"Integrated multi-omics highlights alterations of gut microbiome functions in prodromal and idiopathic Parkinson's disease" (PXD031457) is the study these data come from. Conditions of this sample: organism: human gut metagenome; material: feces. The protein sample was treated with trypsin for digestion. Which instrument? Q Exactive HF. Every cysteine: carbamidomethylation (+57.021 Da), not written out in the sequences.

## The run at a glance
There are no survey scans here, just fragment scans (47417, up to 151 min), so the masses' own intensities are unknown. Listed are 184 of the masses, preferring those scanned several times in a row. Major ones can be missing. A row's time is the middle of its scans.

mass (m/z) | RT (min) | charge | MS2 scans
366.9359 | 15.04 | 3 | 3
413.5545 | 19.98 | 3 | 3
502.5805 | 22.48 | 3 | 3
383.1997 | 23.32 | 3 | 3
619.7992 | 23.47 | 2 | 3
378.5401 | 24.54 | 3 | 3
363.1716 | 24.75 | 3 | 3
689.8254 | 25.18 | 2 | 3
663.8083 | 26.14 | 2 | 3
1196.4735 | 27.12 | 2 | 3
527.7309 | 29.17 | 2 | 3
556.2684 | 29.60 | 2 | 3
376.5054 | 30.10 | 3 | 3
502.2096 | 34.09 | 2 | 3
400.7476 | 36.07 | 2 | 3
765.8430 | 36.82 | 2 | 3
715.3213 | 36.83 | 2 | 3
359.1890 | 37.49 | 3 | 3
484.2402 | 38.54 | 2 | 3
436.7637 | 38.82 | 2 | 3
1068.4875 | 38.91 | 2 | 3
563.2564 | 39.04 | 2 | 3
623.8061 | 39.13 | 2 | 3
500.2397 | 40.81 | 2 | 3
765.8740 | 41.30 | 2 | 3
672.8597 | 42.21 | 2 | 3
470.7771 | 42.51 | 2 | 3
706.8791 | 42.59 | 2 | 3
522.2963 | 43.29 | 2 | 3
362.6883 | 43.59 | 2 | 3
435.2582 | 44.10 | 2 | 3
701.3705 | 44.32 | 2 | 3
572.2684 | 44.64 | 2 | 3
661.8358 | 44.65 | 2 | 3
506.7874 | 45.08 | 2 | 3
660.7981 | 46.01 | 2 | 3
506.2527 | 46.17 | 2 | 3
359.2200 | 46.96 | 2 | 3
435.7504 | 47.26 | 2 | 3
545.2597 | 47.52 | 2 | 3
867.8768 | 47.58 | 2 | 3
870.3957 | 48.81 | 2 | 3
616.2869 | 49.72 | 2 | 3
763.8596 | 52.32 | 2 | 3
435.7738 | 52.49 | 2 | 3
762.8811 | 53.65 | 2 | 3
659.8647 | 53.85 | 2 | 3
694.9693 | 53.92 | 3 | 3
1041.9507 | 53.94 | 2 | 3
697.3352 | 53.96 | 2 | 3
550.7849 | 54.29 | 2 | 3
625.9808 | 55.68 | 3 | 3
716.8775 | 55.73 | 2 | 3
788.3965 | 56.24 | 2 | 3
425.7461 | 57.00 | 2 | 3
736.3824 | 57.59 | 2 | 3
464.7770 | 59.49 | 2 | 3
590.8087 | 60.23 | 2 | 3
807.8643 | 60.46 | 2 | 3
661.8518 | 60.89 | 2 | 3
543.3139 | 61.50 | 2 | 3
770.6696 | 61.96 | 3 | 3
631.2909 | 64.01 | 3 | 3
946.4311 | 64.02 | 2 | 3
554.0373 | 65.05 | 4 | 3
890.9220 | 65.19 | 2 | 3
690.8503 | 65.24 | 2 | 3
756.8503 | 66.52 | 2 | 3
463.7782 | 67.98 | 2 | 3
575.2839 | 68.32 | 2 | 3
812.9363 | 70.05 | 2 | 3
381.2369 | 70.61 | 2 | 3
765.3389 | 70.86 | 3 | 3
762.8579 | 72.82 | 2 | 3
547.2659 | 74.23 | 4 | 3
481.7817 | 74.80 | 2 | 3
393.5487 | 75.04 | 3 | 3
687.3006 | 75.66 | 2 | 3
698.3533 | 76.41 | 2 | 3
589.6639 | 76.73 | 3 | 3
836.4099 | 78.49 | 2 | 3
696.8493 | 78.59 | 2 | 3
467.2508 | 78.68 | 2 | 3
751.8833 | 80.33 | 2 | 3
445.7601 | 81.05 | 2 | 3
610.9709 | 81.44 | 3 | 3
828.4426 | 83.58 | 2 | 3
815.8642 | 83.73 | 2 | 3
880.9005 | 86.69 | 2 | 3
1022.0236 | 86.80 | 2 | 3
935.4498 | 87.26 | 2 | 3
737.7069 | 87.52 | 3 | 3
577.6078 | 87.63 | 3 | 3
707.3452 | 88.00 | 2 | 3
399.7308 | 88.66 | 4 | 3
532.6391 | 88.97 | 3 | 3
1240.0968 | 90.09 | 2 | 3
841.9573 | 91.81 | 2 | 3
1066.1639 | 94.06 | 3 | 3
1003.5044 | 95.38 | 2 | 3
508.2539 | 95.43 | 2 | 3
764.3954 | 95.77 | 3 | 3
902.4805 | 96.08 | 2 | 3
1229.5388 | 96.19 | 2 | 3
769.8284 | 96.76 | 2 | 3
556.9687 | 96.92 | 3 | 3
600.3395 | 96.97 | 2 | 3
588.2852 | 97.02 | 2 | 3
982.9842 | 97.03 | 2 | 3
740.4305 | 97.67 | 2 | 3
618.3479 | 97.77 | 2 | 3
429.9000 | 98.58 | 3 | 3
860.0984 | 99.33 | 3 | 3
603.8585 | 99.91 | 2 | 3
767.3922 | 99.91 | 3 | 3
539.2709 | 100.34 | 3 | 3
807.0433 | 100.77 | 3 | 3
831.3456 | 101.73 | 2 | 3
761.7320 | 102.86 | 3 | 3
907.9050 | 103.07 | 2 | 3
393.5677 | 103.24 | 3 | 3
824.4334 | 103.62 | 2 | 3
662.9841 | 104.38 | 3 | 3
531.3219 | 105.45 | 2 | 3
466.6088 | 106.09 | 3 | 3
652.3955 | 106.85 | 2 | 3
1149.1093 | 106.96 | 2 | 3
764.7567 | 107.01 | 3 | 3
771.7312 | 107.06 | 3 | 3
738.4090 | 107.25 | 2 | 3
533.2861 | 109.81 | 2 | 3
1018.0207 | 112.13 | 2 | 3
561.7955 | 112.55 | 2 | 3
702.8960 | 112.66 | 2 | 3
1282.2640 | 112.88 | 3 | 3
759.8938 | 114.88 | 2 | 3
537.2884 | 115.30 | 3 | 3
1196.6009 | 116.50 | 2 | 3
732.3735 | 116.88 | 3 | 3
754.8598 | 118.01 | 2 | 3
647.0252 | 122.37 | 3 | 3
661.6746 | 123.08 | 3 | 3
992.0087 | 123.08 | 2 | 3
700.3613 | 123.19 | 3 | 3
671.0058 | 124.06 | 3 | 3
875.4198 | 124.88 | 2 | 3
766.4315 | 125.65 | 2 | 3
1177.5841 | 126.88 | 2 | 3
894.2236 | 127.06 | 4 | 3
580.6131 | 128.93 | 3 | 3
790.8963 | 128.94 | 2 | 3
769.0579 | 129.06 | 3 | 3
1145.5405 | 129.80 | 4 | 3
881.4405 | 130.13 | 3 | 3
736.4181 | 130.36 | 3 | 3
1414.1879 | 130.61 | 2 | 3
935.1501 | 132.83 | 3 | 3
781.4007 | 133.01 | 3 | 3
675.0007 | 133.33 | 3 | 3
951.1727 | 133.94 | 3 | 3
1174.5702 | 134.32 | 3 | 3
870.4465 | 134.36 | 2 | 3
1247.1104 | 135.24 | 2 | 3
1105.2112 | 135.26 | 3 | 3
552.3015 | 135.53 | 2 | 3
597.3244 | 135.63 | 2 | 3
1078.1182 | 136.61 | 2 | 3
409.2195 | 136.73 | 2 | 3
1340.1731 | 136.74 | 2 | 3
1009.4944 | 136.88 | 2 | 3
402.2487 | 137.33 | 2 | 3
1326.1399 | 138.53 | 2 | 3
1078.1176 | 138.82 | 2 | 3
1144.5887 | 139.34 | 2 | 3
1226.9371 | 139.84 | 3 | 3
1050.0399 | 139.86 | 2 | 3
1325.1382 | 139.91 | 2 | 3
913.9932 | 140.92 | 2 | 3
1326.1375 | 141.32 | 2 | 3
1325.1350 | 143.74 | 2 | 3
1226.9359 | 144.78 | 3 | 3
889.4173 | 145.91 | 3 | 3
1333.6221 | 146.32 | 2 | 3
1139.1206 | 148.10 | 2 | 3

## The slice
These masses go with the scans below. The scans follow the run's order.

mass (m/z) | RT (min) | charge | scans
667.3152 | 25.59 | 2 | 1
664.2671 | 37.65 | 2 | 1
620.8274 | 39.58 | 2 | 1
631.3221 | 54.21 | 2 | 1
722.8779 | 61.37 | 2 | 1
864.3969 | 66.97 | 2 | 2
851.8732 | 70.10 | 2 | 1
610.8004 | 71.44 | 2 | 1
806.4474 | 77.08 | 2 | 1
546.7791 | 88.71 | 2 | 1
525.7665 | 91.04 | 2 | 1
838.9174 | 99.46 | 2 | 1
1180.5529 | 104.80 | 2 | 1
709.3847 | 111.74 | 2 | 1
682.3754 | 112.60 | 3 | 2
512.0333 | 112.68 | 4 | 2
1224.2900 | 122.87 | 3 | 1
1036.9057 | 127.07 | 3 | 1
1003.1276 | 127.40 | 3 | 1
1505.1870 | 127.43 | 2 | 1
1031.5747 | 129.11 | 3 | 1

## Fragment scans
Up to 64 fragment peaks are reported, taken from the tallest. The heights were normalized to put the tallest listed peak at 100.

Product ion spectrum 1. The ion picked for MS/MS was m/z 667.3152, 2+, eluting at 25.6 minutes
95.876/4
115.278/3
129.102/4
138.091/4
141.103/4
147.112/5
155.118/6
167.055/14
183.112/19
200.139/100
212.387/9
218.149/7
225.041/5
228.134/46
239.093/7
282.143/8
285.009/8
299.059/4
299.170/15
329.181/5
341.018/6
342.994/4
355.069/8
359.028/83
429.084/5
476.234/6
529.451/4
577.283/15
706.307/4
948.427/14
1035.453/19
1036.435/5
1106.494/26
Peak identities: {"147.11": "y1", "218.15": "y2", "476.23": "y4", "577.28": "y5", "948.43": "y9", "1035.45": "y10", "1106.49": "y11", "228.13": "b2", "299.17": "b3", "129.10": "y1-H2O", "329.18": "y3-H2O", "282.14": "b3-NH3", "200.14": "a2"}
Call: NLASGNAETEEAK (confident)

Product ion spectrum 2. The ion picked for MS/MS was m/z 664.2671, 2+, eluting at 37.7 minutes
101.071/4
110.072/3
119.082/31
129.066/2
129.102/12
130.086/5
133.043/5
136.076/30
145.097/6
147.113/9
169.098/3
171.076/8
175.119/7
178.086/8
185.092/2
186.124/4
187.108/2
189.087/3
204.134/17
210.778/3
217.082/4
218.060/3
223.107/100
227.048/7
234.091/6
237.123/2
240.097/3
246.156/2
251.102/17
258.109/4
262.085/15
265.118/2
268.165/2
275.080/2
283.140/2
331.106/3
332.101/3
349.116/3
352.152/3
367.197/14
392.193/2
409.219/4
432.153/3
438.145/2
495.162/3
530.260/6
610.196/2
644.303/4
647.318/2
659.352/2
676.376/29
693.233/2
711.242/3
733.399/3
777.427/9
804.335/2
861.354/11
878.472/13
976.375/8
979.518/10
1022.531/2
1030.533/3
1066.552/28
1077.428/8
Peak identities: {"147.11": "y1", "204.13": "y2", "367.20": "y3", "530.26": "y4", "644.30": "y5", "804.34": "y6", "861.35": "y7", "976.38": "y8", "1077.43": "y9", "251.10": "b2", "352.15": "b3", "129.10": "y1-H2O", "130.09": "y1-NH3", "186.12": "y2-H2O", "187.11": "y2-NH3", "223.11": "a2", "189.09": "int(TD-CO)", "217.08": "int(TD)", "218.06": "int(GC)", "237.12": "int(YT-CO)", "265.12": "int(YT)", "275.08": "int(CN)", "332.10": "int(GCN)", "438.15": "int(CNY)", "495.16": "int(GCNY)", "133.04": "imm(C(cam))", "136.08": "imm(Y)"}
Call: SYTDGCNYYGK (confident)
Apparently also in the isolation window: TCSTTTPAVYAR (2+, m/z 664.32): y1 175.12, y2 246.16, b2 262.09, b3 349.12, y3 409.22, y6 676.38, y7 777.43, y8 878.47, y9 979.52, y10 1066.55

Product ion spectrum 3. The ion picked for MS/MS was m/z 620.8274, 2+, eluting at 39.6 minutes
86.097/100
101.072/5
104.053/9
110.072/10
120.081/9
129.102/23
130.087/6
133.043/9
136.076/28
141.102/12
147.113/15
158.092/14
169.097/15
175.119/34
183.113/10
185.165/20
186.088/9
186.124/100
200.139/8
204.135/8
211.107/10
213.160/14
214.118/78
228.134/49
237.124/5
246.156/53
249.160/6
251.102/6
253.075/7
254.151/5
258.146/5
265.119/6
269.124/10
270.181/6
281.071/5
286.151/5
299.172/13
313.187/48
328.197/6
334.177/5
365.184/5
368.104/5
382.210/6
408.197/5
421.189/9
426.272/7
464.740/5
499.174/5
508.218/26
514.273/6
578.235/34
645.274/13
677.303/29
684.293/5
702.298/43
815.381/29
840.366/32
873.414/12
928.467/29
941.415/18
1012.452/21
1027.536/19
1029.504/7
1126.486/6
Peak identities: {"147.11": "y1", "204.14": "y2", "421.19": "y4", "508.22": "y5", "645.27": "y6", "702.30": "y7", "815.38": "y8", "408.20": "y8(2+)", "928.47": "y9", "464.74": "y9(2+)", "1027.54": "y10", "514.27": "y10(2+)", "214.12": "b2", "313.19": "b3", "426.27": "b4", "129.10": "y1-H2O", "130.09": "y1-NH3", "684.29": "y7-H2O", "186.12": "a2", "185.17": "int(VL-CO)", "213.16": "int(VL)", "86.10": "imm(L/I)", "110.07": "imm(H)", "133.04": "imm(C(cam))"}
Call: NVVLLGHSGCGK (confident)

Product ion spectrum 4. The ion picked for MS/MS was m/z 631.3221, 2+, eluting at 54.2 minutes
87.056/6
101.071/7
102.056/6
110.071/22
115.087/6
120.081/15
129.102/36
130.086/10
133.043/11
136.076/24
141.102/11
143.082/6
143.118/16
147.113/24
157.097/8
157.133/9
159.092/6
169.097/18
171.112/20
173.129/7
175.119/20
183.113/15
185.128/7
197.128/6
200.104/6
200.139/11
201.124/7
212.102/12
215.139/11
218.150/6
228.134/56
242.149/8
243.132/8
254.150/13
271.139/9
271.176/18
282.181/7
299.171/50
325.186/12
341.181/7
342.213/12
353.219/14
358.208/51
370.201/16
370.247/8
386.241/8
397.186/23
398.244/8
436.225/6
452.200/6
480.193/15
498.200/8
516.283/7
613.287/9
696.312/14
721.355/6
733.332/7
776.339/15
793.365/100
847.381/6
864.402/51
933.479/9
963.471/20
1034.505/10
Peak identities: {"175.12": "y1", "696.31": "y5", "793.37": "y6", "397.19": "y6(2+)", "864.40": "y7", "963.47": "y8", "1034.51": "y9", "228.13": "b3", "299.17": "b4", "398.24": "b5", "776.34": "y6-NH3", "847.38": "y7-NH3", "101.07": "a2", "200.14": "a3", "271.18": "a4", "370.25": "a5", "129.10": "int(GV-CO)", "141.10": "int(AP-CO)", "143.12": "int(VA-CO)", "157.10": "int(GV)", "169.10": "int(AP)", "171.11": "int(VA)", "242.15": "int(AVA)", "133.04": "imm(C(cam))", "136.08": "imm(Y)"}
Call: AGVAVAPPTCYR (confident)

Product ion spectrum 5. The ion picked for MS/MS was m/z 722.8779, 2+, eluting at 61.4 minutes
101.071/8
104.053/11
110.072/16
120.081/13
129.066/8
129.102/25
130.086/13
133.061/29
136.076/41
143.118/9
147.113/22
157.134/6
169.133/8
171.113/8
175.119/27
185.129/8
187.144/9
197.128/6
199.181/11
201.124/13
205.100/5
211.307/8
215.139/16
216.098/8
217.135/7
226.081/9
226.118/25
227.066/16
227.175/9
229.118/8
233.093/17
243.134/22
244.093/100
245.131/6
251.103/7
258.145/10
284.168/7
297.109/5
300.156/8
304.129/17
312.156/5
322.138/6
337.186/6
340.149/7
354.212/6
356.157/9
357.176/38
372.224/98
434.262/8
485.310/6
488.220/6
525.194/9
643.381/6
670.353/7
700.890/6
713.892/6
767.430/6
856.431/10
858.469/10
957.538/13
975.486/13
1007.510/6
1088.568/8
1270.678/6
Peak identities: {"147.11": "y1", "372.22": "y3", "485.31": "y4", "643.38": "y6", "858.47": "y8", "957.54": "y9", "1088.57": "y10", "244.09": "b2", "357.18": "b3", "488.22": "b4", "129.10": "y1-H2O", "130.09": "y1-NH3", "258.15": "y2-NH3", "354.21": "y3-H2O", "226.08": "b2-H2O", "227.07": "b2-NH3", "340.15": "b3-NH3", "216.10": "a2", "187.14": "int(TI-CO)", "197.13": "int(TI-H2O)", "215.14": "int(TI)", "217.14": "int(LM-CO)", "226.12": "int(PQ)", "245.13": "int(LM)", "101.07": "imm(Q)", "104.05": "imm(M)"}
Call: DQLMVNTGTIPQK (confident)

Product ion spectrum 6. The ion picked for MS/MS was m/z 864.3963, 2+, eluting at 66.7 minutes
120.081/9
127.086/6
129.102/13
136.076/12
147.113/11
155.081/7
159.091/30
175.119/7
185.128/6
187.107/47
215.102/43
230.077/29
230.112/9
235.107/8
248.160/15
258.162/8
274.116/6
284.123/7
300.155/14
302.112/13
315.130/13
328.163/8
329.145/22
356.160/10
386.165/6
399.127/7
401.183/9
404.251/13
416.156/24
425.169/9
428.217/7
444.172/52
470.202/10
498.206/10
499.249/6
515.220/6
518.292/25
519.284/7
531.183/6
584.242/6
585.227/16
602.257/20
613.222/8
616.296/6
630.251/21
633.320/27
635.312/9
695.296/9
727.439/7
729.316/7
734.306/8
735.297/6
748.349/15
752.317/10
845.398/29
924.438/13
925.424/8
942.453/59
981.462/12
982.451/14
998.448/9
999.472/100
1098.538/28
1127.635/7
Peak identities: {"147.11": "y1", "248.16": "y2", "404.25": "y4", "518.29": "y5", "633.32": "y6", "748.35": "y7", "845.40": "y8", "942.45": "y9", "999.47": "y10", "1098.54": "y11", "215.10": "b2", "329.15": "b3", "444.17": "b4", "630.25": "b5", "729.32": "b6", "129.10": "y1-H2O", "616.30": "y6-NH3", "924.44": "y9-H2O", "925.42": "y9-NH3", "981.46": "y10-H2O", "982.45": "y10-NH3", "613.22": "b5-NH3", "187.11": "a2", "602.26": "a5", "127.09": "int(GP-CO)", "155.08": "int(GP)", "230.08": "int(ND)", "274.12": "int(DW-CO)", "302.11": "int(DW)", "386.17": "int(DNGV)", "401.18": "int(DWV)", "416.16": "int(NDW)", "425.17": "int(PPN(+0.98)D)", "515.22": "int(VNDW)", "159.09": "imm(W)"}
Call: DVNDWVGPPN(+0.98)DNGVTK (fairly confident)

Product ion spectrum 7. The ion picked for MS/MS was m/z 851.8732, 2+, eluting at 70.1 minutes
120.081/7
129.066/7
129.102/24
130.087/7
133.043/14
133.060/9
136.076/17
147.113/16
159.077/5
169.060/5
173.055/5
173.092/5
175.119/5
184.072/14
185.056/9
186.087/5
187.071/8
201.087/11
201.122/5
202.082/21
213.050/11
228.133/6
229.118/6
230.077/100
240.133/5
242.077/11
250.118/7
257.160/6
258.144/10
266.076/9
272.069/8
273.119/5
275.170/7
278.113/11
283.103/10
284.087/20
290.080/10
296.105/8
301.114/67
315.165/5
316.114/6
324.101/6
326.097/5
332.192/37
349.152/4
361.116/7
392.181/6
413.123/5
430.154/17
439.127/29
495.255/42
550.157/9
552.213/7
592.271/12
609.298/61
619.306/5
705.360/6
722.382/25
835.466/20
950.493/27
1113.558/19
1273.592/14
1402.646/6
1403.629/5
Peak identities: {"147.11": "y1", "275.17": "y2", "332.19": "y3", "495.26": "y4", "609.30": "y5", "722.38": "y6", "835.47": "y7", "950.49": "y8", "1113.56": "y9", "1273.59": "y10", "230.08": "b2", "301.11": "b3", "430.15": "b4", "129.10": "y1-H2O", "130.09": "y1-NH3", "257.16": "y2-H2O", "258.14": "y2-NH3", "315.17": "y3-NH3", "592.27": "y5-NH3", "705.36": "y6-NH3", "213.05": "b2-NH3", "283.10": "b3-H2O", "284.09": "b3-NH3", "202.08": "a2", "273.12": "a3", "159.08": "int(DA-CO)", "173.09": "int(AE-CO)", "186.09": "int(GQ)", "187.07": "int(DA)", "201.09": "int(AE)", "201.12": "int(DL-CO)", "228.13": "int(IN)", "229.12": "int(DL)", "250.12": "int(NY-CO)", "272.07": "int(EC-H2O)", "278.11": "int(NY)", "290.08": "int(EC)", "296.11": "int(CY-CO)", "316.11": "int(DAE)", "324.10": "int(CY)", "349.15": "int(YGQ)", "361.12": "int(AEC)", "392.18": "int(YDL)", "439.13": "int(CYD)", "552.21": "int(CYDL)", "133.04": "imm(C(cam))", "136.08": "imm(Y)"}
Call: NDAECYDLINYGQK (confident)

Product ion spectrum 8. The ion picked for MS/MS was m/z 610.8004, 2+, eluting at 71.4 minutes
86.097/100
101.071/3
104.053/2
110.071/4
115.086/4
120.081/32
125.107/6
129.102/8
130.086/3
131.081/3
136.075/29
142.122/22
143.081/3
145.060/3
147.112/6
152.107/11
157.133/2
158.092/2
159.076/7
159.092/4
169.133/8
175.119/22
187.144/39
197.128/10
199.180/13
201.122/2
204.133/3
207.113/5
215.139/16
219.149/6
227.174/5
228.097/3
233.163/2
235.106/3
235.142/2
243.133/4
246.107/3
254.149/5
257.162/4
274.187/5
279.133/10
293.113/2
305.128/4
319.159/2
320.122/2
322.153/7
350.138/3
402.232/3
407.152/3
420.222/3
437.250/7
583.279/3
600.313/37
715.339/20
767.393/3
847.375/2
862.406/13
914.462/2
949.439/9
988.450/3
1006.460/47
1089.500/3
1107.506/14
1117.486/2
Peak identities: {"175.12": "y1", "274.19": "y2", "437.25": "y3", "600.31": "y4", "715.34": "y5", "862.41": "y6", "949.44": "y7", "1006.46": "y8", "1107.51": "y9", "215.14": "b2", "158.09": "y1-NH3", "257.16": "y2-NH3", "420.22": "y3-NH3", "988.45": "y8-H2O", "1089.50": "y9-H2O", "197.13": "b2-H2O", "254.15": "b3-H2O", "187.14": "a2", "131.08": "int(TG-CO)", "145.06": "int(GS)", "159.08": "int(TG)", "207.11": "int(SF-CO)", "228.10": "int(TGS-H2O)", "235.11": "int(SF)", "246.11": "int(TGS)", "407.15": "int(GSFD)", "86.10": "imm(L/I)", "120.08": "imm(F)", "136.08": "imm(Y)"}
Call: LTGSFDYYVR (confident)

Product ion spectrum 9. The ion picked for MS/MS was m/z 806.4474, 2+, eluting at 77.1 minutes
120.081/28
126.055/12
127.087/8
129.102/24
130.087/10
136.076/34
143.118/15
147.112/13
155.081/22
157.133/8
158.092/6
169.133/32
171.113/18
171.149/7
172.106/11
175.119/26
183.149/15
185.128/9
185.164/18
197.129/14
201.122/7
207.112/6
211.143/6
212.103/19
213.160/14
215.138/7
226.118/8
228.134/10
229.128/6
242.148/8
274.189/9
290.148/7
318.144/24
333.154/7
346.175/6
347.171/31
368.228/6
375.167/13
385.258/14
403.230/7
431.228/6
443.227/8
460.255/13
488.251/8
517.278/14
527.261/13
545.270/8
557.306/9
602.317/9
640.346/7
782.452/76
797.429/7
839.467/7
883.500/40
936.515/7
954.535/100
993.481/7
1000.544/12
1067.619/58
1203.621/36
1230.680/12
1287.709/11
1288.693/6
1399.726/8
Peak identities: {"175.12": "y1", "385.26": "y3", "782.45": "y7", "883.50": "y8", "954.54": "y9", "1067.62": "y10", "1230.68": "y11", "1287.71": "y12", "171.11": "b2", "228.13": "b3", "545.27": "b6", "158.09": "y1-NH3", "368.23": "y3-NH3", "527.26": "b6-H2O", "640.35": "b7-H2O", "143.12": "a2", "517.28": "a6", "127.09": "int(GP-CO)", "155.08": "int(GP)", "157.13": "int(IA-CO)", "183.15": "int(PL-CO)", "185.13": "int(IA)", "211.14": "int(PL)", "212.10": "int(GPG)", "226.12": "int(PQ)", "318.14": "int(PGY)", "375.17": "int(GPGY)", "431.23": "int(PGYI)", "136.08": "imm(Y)"}
Call: GIGPGYIATPQTAPLR (leaning) / GLGPGYIATPQTAPLR (doubtful)
Mass alone cannot separate the I and L versions.

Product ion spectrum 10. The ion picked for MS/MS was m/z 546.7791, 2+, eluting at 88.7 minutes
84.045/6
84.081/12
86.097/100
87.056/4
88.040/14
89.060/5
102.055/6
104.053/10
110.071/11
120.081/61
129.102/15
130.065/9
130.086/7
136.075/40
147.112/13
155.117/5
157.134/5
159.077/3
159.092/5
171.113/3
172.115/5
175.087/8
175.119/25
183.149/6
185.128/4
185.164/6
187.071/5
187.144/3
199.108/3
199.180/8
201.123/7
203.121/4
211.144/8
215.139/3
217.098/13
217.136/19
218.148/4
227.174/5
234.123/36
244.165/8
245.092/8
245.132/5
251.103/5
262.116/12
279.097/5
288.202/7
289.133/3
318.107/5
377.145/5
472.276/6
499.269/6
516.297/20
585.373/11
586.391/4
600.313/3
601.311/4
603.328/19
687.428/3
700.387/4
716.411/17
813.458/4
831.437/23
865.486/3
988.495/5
Peak identities: {"175.12": "y1", "516.30": "y4", "603.33": "y5", "716.41": "y6", "831.44": "y7", "262.12": "b2", "377.15": "b3", "289.13": "y2-NH3", "499.27": "y4-NH3", "245.09": "b2-NH3", "87.06": "a1", "234.12": "a2", "183.15": "int(PL-CO)", "201.12": "int(LS)", "211.14": "int(PL)", "217.14": "int(LM-CO)", "245.13": "int(LM)", "86.10": "imm(L/I)", "88.04": "imm(D)", "104.05": "imm(M)", "120.08": "imm(F)"}
Call: NFDLSPLMR (confident)

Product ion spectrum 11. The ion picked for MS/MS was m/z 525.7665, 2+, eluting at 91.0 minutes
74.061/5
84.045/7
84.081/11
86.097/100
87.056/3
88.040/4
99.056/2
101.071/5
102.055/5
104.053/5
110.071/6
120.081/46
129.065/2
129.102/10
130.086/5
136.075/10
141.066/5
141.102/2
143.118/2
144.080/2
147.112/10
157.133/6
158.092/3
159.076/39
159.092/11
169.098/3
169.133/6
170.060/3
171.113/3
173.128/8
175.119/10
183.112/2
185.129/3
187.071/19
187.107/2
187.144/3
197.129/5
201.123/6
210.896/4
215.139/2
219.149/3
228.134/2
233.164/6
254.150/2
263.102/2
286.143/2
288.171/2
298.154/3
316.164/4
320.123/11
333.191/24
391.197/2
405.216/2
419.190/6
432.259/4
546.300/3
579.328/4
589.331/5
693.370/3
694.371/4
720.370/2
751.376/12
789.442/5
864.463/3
Peak identities: {"147.11": "y1", "333.19": "y2", "432.26": "y3", "579.33": "y4", "751.38": "y6", "864.46": "y7", "187.07": "b2", "129.10": "y1-H2O", "130.09": "y1-NH3", "316.16": "y2-NH3", "88.04": "a1", "159.08": "a2", "143.12": "int(LG-CO)", "157.13": "int(AL-CO)", "171.11": "int(LG)", "185.13": "int(AL)", "263.10": "int(DF)", "320.12": "int(GDF)", "419.19": "int(GDFV)", "84.08": "imm(K-NH3)", "86.10": "imm(L/I)", "120.08": "imm(F)", "159.09": "imm(W)"}
Call: DALGDFVWK (fairly confident)

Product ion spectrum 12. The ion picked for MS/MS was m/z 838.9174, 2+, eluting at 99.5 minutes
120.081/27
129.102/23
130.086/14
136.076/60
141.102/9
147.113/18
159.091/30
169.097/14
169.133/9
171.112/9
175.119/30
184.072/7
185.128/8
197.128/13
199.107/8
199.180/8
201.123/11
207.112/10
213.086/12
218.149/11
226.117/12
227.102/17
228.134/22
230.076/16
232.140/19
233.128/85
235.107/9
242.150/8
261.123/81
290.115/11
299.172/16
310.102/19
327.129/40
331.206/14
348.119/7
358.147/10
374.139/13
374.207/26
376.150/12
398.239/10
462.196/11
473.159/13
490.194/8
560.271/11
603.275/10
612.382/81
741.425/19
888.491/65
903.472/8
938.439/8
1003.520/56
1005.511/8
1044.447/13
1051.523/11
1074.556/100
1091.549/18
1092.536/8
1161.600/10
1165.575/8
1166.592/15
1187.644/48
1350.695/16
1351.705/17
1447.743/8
Peak identities: {"175.12": "y1", "232.14": "y2", "331.21": "y3", "612.38": "y6", "741.43": "y7", "888.49": "y8", "1003.52": "y9", "1074.56": "y10", "1187.64": "y11", "1350.70": "y12", "1447.74": "y13", "230.08": "b2", "327.13": "b3", "490.19": "b4", "603.28": "b5", "310.10": "b3-NH3", "462.20": "a4", "141.10": "int(PA-CO)", "169.10": "int(PA)", "185.13": "int(LA)", "199.11": "int(EP-CO)", "213.09": "int(DP)", "227.10": "int(EP)", "233.13": "int(PY-CO)", "261.12": "int(PY)", "374.21": "int(PYL)", "376.15": "int(DPY)", "560.27": "int(PYLAD)", "120.08": "imm(F)", "136.08": "imm(Y)", "1351.71": "y12 isotope"}
Call: NDPYLADFEPAIVGR (confident)

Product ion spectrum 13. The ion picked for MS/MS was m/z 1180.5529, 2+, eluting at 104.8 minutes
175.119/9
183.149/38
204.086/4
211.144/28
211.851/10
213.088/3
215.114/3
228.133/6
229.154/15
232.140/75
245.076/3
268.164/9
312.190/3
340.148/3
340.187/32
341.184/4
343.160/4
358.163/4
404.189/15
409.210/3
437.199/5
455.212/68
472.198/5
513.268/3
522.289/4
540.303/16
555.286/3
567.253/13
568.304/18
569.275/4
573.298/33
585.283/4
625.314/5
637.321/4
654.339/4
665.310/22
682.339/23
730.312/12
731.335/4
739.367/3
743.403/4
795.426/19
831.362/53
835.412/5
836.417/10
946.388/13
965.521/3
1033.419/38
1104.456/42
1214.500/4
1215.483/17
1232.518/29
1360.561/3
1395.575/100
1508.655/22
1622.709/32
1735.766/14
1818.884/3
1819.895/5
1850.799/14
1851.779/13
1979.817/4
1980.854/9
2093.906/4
Peak identities: {"175.12": "y1", "232.14": "y2", "404.19": "y4", "567.25": "y5", "730.31": "y6", "831.36": "y7", "946.39": "y8", "1033.42": "y9", "1104.46": "y10", "1232.52": "y11", "1395.58": "y12", "1508.66": "y13", "1622.71": "y14", "1735.77": "y15", "1850.80": "y16", "268.16": "b3", "625.31": "b6", "965.52": "b9", "215.11": "y2-NH3", "1214.50": "y11-H2O", "1215.48": "y11-NH3", "835.41": "b8-NH3", "183.15": "int(IP-CO)", "211.14": "int(IP)", "228.13": "int(LN)", "245.08": "int(ED)", "340.15": "int(LED-H2O)", "340.19": "int(PLE)", "343.16": "int(DLN)", "358.16": "int(LED)", "455.21": "int(PLED)", "682.34": "int(PLEDLN)"}
Call: GIPLEDLNIYQASDTYYGDGR (confident)

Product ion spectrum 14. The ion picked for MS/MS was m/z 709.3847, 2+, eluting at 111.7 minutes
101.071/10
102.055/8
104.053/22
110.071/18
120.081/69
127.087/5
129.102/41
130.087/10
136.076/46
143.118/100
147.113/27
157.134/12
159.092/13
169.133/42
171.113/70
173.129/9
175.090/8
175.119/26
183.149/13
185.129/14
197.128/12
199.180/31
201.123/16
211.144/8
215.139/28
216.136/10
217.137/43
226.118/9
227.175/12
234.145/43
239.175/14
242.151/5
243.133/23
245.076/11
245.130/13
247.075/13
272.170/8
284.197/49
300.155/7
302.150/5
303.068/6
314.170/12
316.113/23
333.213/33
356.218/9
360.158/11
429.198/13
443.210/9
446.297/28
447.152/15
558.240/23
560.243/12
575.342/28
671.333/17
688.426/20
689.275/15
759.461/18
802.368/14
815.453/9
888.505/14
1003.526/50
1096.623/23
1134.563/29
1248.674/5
Peak identities: {"147.11": "y1", "234.15": "y2", "333.21": "y3", "446.30": "y4", "575.34": "y5", "688.43": "y6", "759.46": "y7", "888.51": "y8", "1003.53": "y9", "1134.56": "y10", "171.11": "b2", "284.20": "b3", "129.10": "y1-H2O", "130.09": "y1-NH3", "216.14": "y2-H2O", "143.12": "a2", "157.13": "int(AI-CO)", "185.13": "int(AI)", "199.18": "int(IL-CO)", "215.14": "int(IE-CO)", "217.14": "int(LM-CO)", "227.18": "int(IL)", "243.13": "int(IE)", "245.08": "int(DE)", "245.13": "int(LM)", "247.08": "int(MD)", "314.17": "int(EAI)", "316.11": "int(DEA)", "356.22": "int(IEI)", "360.16": "int(LMD)", "429.20": "int(DEAI)", "443.21": "int(EAIE)", "447.15": "int(MDEA)", "102.06": "imm(E)", "104.05": "imm(M)"}
Call: GILMDEAIEIVSK (confident)

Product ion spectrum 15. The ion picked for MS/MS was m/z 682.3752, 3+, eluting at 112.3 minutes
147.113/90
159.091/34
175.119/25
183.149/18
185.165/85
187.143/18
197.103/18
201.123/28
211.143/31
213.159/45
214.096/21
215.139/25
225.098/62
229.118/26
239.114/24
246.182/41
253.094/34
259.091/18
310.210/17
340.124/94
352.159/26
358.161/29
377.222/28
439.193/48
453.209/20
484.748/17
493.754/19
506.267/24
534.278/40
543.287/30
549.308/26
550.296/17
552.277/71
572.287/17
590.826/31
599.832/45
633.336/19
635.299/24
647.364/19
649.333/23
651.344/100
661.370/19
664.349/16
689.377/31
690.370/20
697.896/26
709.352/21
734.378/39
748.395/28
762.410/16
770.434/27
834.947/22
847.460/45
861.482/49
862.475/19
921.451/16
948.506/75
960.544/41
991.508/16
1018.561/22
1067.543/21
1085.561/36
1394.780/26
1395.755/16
Peak identities: {"147.11": "y1", "246.18": "y2", "377.22": "y3", "506.27": "y4", "635.30": "y5", "734.38": "y6", "847.46": "y7", "948.51": "y8", "1085.56": "y9", "543.29": "y9(2+)", "1394.78": "y12", "697.90": "y12(2+)", "213.16": "b2", "552.28": "b5", "651.34": "b6", "748.40": "b7", "861.48": "b8", "960.54": "b9", "549.31": "b10(2+)", "599.83": "b11(2+)", "770.43": "b14(2+)", "834.95": "b15(2+)", "1067.54": "y9-H2O", "534.28": "y9-H2O(2+)", "689.38": "y12-NH3(2+)", "633.34": "b6-H2O", "590.83": "b11-H2O(2+)", "647.36": "b12-H2O(2+)", "185.17": "a2", "183.15": "int(PL-CO)", "187.14": "int(TI-CO)", "197.10": "int(SH-CO)", "201.12": "int(LS)", "211.14": "int(PL)", "215.14": "int(TI)", "225.10": "int(SH)", "229.12": "int(VE)", "239.11": "int(HT)", "253.09": "int(HD)", "259.09": "int(EE)", "310.21": "int(VPL)", "340.12": "int(SHD)", "352.16": "int(HDV)", "358.16": "int(VEE)", "439.19": "int(SHDV)", "453.21": "int(LSHD)"}
Call: VLSHDVPLVHTIVEEMVK (confident)

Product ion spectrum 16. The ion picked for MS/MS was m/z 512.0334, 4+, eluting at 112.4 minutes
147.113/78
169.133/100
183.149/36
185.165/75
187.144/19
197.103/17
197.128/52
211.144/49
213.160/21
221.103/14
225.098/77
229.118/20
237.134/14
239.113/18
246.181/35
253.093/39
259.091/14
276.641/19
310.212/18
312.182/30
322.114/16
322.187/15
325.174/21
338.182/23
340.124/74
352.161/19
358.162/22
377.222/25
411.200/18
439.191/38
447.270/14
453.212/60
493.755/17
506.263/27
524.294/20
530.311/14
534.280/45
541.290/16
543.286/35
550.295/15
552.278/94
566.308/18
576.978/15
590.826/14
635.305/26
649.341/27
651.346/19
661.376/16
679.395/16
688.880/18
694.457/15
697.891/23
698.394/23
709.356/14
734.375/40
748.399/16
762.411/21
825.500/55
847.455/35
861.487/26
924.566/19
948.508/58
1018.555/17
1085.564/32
Same neutral mass as scan 15, in a different charge state and at about the same time. Recurring here: scan 15's y4, y5, y6, y7, y8, y9, y9(2+) and y12(2+).
Peak identities: {"147.11": "y1", "246.18": "y2", "377.22": "y3", "506.26": "y4", "635.31": "y5", "734.38": "y6", "847.46": "y7", "948.51": "y8", "1085.56": "y9", "543.29": "y9(2+)", "697.89": "y12(2+)", "213.16": "b2", "552.28": "b5", "276.64": "b5(2+)", "651.35": "b6", "748.40": "b7", "861.49": "b8", "534.28": "y9-H2O(2+)", "688.88": "y12-H2O(2+)", "590.83": "b11-H2O(2+)", "185.17": "a2", "169.13": "int(VP-CO)", "183.15": "int(PL-CO)", "197.10": "int(SH-CO)", "197.13": "int(VP)", "211.14": "int(PL)", "221.10": "int(HT-H2O)", "225.10": "int(SH)", "229.12": "int(VE)", "237.13": "int(VH)", "239.11": "int(HT)", "253.09": "int(HD)", "259.09": "int(EE)", "310.21": "int(VPL)", "322.11": "int(SHD-H2O)", "338.18": "int(LSH)", "340.12": "int(SHD)", "352.16": "int(HDV)", "358.16": "int(VEE)", "439.19": "int(SHDV)", "447.27": "int(PLVH)", "453.21": "int(LSHD)", "698.39": "y12(2+) isotope"}
Call: VLSHDVPLVHTIVEEMVK (confident)

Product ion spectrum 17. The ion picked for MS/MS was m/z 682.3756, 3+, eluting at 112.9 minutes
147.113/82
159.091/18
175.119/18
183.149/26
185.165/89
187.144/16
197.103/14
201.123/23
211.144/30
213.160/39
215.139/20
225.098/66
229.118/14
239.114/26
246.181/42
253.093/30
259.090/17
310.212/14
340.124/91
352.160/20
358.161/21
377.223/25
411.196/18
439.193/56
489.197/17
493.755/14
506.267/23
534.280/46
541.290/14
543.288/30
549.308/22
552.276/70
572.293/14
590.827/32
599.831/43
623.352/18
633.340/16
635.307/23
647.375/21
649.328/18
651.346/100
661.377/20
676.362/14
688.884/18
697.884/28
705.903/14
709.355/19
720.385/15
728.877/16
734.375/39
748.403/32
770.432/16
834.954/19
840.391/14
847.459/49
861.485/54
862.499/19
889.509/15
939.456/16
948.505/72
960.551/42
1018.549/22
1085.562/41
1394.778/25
The same neutral mass as scan 16, at another charge and at about the same time. The peaks in common include scan 16's y4, y5, y6, y7, y8, y9, y9(2+) and y12(2+).
Peak identities: {"147.11": "y1", "246.18": "y2", "377.22": "y3", "506.27": "y4", "635.31": "y5", "734.38": "y6", "847.46": "y7", "948.51": "y8", "1085.56": "y9", "543.29": "y9(2+)", "1394.78": "y12", "697.88": "y12(2+)", "213.16": "b2", "552.28": "b5", "651.35": "b6", "748.40": "b7", "861.49": "b8", "960.55": "b9", "549.31": "b10(2+)", "599.83": "b11(2+)", "705.90": "b13(2+)", "770.43": "b14(2+)", "834.95": "b15(2+)", "534.28": "y9-H2O(2+)", "688.88": "y12-H2O(2+)", "633.34": "b6-H2O", "590.83": "b11-H2O(2+)", "647.38": "b12-H2O(2+)", "185.17": "a2", "623.35": "a6", "676.36": "parent-H2O(3+)", "183.15": "int(PL-CO)", "187.14": "int(TI-CO)", "197.10": "int(SH-CO)", "201.12": "int(LS)", "211.14": "int(PL)", "215.14": "int(TI)", "225.10": "int(SH)", "229.12": "int(VE)", "239.11": "int(HT)", "253.09": "int(HD)", "259.09": "int(EE)", "310.21": "int(VPL)", "340.12": "int(SHD)", "352.16": "int(HDV)", "358.16": "int(VEE)", "439.19": "int(SHDV)"}
Call: VLSHDVPLVHTIVEEMVK (confident)

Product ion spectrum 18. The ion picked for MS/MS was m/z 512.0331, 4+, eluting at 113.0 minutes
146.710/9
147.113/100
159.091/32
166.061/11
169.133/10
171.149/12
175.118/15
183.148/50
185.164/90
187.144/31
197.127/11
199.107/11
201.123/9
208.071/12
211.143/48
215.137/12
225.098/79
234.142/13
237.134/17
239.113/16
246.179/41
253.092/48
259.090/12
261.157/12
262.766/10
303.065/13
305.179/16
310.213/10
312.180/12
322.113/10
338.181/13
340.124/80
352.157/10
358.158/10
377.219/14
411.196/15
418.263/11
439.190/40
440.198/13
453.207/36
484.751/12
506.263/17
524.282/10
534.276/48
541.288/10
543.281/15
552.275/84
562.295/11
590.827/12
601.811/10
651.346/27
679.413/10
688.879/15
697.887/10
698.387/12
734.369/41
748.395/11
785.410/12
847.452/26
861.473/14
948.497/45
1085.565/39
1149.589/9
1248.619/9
The same neutral mass as scan 15, in a different charge state. The peaks in common include that scan's y3, y4, y6, y7, y8, y9, y9(2+) and y12(2+).
Peak identities: {"147.11": "y1", "246.18": "y2", "377.22": "y3", "506.26": "y4", "734.37": "y6", "847.45": "y7", "948.50": "y8", "1085.57": "y9", "543.28": "y9(2+)", "697.89": "y12(2+)", "552.28": "b5", "651.35": "b6", "748.40": "b7", "861.47": "b8", "534.28": "y9-H2O(2+)", "688.88": "y12-H2O(2+)", "590.83": "b11-H2O(2+)", "185.16": "a2", "524.28": "a5", "169.13": "int(VP-CO)", "183.15": "int(PL-CO)", "187.14": "int(TI-CO)", "197.13": "int(VP)", "201.12": "int(LS)", "211.14": "int(PL)", "215.14": "int(TI)", "225.10": "int(SH)", "237.13": "int(VH)", "239.11": "int(HT)", "253.09": "int(HD)", "259.09": "int(EE)", "310.21": "int(VPL)", "322.11": "int(SHD-H2O)", "338.18": "int(LSH)", "340.12": "int(SHD)", "352.16": "int(HDV)", "358.16": "int(VEE)", "439.19": "int(SHDV)", "453.21": "int(LSHD)", "698.39": "y12(2+) isotope"}
Call: VLSHDVPLVHTIVEEMVK (confident)

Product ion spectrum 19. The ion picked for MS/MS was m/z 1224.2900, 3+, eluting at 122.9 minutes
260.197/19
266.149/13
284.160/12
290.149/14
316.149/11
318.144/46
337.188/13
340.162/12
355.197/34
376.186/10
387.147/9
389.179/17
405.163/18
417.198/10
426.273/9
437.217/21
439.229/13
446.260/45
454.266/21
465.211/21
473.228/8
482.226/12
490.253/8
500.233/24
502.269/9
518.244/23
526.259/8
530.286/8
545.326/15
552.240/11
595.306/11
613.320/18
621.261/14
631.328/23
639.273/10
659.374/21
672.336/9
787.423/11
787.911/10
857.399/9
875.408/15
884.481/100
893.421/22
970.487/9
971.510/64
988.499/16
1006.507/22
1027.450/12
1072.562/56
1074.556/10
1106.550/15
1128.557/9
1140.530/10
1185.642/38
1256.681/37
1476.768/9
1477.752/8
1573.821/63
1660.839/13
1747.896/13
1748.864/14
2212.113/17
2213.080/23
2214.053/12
Peak identities: {"260.20": "y2", "446.26": "y4", "545.33": "y5", "659.37": "y6", "787.42": "y7", "884.48": "y8", "971.51": "y9", "1072.56": "y10", "1185.64": "y11", "1256.68": "y12", "1476.77": "y14", "1573.82": "y15", "1660.84": "y16", "1747.90": "y17", "2212.11": "y21", "1106.55": "y21(2+)", "405.16": "b4", "518.24": "b5", "631.33": "b6", "893.42": "b8", "1006.51": "b9", "387.15": "b4-H2O", "500.23": "b5-H2O", "613.32": "b6-H2O", "875.41": "b8-H2O", "988.50": "b9-H2O", "490.25": "a5", "266.15": "int(PVS-H2O)", "284.16": "int(PVS)", "316.15": "int(SDL)", "318.14": "int(PGY)", "340.16": "int(PQN)", "355.20": "int(PVSA)", "376.19": "int(IFD)", "389.18": "int(PGYA)", "417.20": "int(TSDL)", "439.23": "int(PQNV)", "454.27": "int(PVSAV)", "465.21": "int(PGYF)", "502.27": "int(PGYAL)", "639.27": "int(PGYFSS)"}
Call: TTSDLIFDLPVSAVPGYFSSPGYALTSPQNVGELK (confident)

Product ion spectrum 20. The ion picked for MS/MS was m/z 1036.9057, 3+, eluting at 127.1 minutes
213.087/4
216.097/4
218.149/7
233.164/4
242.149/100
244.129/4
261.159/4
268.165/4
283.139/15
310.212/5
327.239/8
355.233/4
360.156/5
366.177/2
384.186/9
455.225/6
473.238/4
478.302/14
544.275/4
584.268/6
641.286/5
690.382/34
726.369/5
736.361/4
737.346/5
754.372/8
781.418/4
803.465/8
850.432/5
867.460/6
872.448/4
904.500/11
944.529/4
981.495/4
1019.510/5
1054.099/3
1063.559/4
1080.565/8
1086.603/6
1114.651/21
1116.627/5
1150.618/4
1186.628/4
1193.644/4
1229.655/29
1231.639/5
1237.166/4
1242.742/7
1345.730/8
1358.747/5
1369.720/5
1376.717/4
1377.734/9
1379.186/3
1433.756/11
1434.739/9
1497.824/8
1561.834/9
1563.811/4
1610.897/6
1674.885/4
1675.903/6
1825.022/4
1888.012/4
Peak identities: {"218.15": "y2", "478.30": "y4", "690.38": "y6", "803.47": "y7", "1114.65": "y10", "1242.74": "y11", "1561.83": "y14", "781.42": "y14(2+)", "1888.01": "y17", "1150.62": "y21(2+)", "1377.73": "y26(2+)", "242.15": "b3", "355.23": "b4", "1497.82": "y14-CH4SO", "327.24": "a4", "213.09": "int(PD)", "216.10": "int(NT)", "233.16": "int(FL-CO)", "244.13": "int(DK)", "261.16": "int(FL)", "283.14": "int(PAN)", "360.16": "int(PDF)", "384.19": "int(PANT)", "455.23": "int(PANTA)", "473.24": "int(LPDF)", "544.28": "int(PDFLA)", "584.27": "int(PANTAE)"}
Call: GIALPANTAEGLLNVIGM(+15.99)DKPLTLPDFLAK (fairly confident)

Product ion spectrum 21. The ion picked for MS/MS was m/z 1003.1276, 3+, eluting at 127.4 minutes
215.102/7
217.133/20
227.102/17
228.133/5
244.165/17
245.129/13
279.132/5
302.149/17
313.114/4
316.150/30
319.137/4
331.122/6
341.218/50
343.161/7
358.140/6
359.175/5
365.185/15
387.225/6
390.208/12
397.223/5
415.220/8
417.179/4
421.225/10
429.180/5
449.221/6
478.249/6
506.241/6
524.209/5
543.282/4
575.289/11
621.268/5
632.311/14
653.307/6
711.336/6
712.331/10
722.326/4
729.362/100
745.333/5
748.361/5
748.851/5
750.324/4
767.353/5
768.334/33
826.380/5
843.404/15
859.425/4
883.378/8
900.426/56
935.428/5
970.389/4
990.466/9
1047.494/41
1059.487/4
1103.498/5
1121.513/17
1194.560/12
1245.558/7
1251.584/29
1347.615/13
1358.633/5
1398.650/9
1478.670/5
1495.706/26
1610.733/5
Peak identities: {"390.21": "y4", "575.29": "y6", "632.31": "y7", "729.36": "y8", "365.19": "y8(2+)", "843.40": "y9", "900.43": "y10", "1047.49": "y11", "1194.56": "y12", "1251.58": "y13", "1398.65": "y14", "1495.71": "y15", "748.36": "y15(2+)", "1610.73": "y16", "316.15": "b3", "415.22": "b4", "745.33": "b7", "1103.50": "b11", "712.33": "y8-NH3", "826.38": "y9-NH3", "1478.67": "y15-NH3", "387.23": "a4", "215.10": "int(VD)", "217.13": "int(PF-CO)", "228.13": "int(VQ)", "245.13": "int(PF)", "302.15": "int(PFG)", "313.11": "int(QSD-H2O)", "319.14": "int(FGN)", "331.12": "int(QSD)", "343.16": "int(DVQ)", "417.18": "int(DPFG)", "449.22": "int(PFGF)", "506.24": "int(PFGGF)", "653.31": "int(PFGGFF)"}
Call: TVDVQSDPFGGFFDPFGFFGNPGGQGGTR (confident)

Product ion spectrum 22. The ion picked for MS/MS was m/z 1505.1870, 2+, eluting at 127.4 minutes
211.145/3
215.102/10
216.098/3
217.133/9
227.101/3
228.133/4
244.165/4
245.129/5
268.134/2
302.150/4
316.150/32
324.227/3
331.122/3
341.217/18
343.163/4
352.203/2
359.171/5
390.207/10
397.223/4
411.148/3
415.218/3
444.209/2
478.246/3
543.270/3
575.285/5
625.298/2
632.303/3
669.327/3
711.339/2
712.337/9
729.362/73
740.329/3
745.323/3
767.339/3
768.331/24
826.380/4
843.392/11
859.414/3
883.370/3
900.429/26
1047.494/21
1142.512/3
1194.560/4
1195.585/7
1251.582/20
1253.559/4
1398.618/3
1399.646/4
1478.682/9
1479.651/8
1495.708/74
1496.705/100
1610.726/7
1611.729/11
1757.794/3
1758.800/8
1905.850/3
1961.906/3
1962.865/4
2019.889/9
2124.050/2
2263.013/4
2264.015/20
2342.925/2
Peak identities: {"390.21": "y4", "575.29": "y6", "632.30": "y7", "729.36": "y8", "843.39": "y9", "900.43": "y10", "1047.49": "y11", "1194.56": "y12", "1251.58": "y13", "1495.71": "y15", "1610.73": "y16", "1757.79": "y17", "1961.91": "y19", "2263.01": "y22", "316.15": "b3", "415.22": "b4", "543.27": "b5", "745.32": "b7", "712.34": "y8-NH3", "826.38": "y9-NH3", "1478.68": "y15-NH3", "215.10": "int(VD)", "216.10": "int(QS)", "217.13": "int(PF-CO)", "228.13": "int(VQ)", "245.13": "int(PF)", "302.15": "int(PFG)", "331.12": "int(QSD)", "343.16": "int(DVQ)", "359.17": "int(PFGG)", "1496.71": "y15 isotope", "1611.73": "y16 isotope", "1758.80": "y17 isotope", "2264.02": "y22 isotope"}
Call: TVDVQSDPFGGFFDPFGFFGNPGGQGGTR isolated at M+2 (confident)

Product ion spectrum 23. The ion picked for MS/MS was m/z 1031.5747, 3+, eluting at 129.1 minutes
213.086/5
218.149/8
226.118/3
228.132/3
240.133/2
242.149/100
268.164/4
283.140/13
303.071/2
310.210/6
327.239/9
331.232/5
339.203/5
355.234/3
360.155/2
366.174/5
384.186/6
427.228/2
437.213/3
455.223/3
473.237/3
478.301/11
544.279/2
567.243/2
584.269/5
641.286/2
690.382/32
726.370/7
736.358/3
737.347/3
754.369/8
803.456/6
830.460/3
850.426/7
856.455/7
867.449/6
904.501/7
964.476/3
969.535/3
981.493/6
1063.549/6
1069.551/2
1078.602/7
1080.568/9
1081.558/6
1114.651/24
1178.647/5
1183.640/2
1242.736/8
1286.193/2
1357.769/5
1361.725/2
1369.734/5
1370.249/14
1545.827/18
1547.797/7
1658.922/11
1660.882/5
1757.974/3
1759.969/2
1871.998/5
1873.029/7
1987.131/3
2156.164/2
Against scan 20, the neutral mass is about 15.99 Da lighter. The peaks in common include scan 20's b3, b4, y2, y4, y6, y7, y10 and y11. Moved by the same mass, divided by the ion's charge: scan 20's y14 to 1545.83, y17 to 1872.00, y26(2+) to 1369.73.
Peak identities: {"218.15": "y2", "331.23": "y3", "478.30": "y4", "690.38": "y6", "803.46": "y7", "904.50": "y8", "1114.65": "y10", "1242.74": "y11", "1357.77": "y12", "1545.83": "y14", "1658.92": "y15", "1757.97": "y16", "1872.00": "y17", "1369.73": "y26(2+)", "242.15": "b3", "355.23": "b4", "327.24": "a4", "213.09": "int(PD)", "228.13": "int(LN)", "283.14": "int(PAN)", "360.16": "int(PDF)", "384.19": "int(PANT)", "455.22": "int(PANTA)", "473.24": "int(LPDF)"}
Call: GIALPANTAEGLLNVIGMDKPLTLPDFLAK (confident)

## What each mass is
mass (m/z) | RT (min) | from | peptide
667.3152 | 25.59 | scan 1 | NLASGNAETEEAK
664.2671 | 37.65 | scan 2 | SYTDGCNYYGK
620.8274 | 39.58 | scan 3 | NVVLLGHSGCGK
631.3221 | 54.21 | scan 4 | AGVAVAPPTCYR
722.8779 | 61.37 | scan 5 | DQLMVNTGTIPQK
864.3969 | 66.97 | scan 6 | DVNDWVGPPN(+0.98)DNGVTK
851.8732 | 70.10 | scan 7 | NDAECYDLINYGQK
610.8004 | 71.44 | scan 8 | LTGSFDYYVR
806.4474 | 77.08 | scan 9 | GIGPGYIATPQTAPLR (I or L uncertain)
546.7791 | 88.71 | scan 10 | NFDLSPLMR
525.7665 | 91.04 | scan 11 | DALGDFVWK
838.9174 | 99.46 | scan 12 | NDPYLADFEPAIVGR
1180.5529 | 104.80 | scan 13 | GIPLEDLNIYQASDTYYGDGR
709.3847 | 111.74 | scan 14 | GILMDEAIEIVSK
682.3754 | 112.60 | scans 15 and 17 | VLSHDVPLVHTIVEEMVK
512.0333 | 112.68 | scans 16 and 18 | VLSHDVPLVHTIVEEMVK
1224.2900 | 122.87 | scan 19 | TTSDLIFDLPVSAVPGYFSSPGYALTSPQNVGELK
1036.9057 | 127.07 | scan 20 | GIALPANTAEGLLNVIGM(+15.99)DKPLTLPDFLAK
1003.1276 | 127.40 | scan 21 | TVDVQSDPFGGFFDPFGFFGNPGGQGGTR
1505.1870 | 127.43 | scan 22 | TVDVQSDPFGGFFDPFGFFGNPGGQGGTR isolated at M+2
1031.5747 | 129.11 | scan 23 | GIALPANTAEGLLNVIGMDKPLTLPDFLAK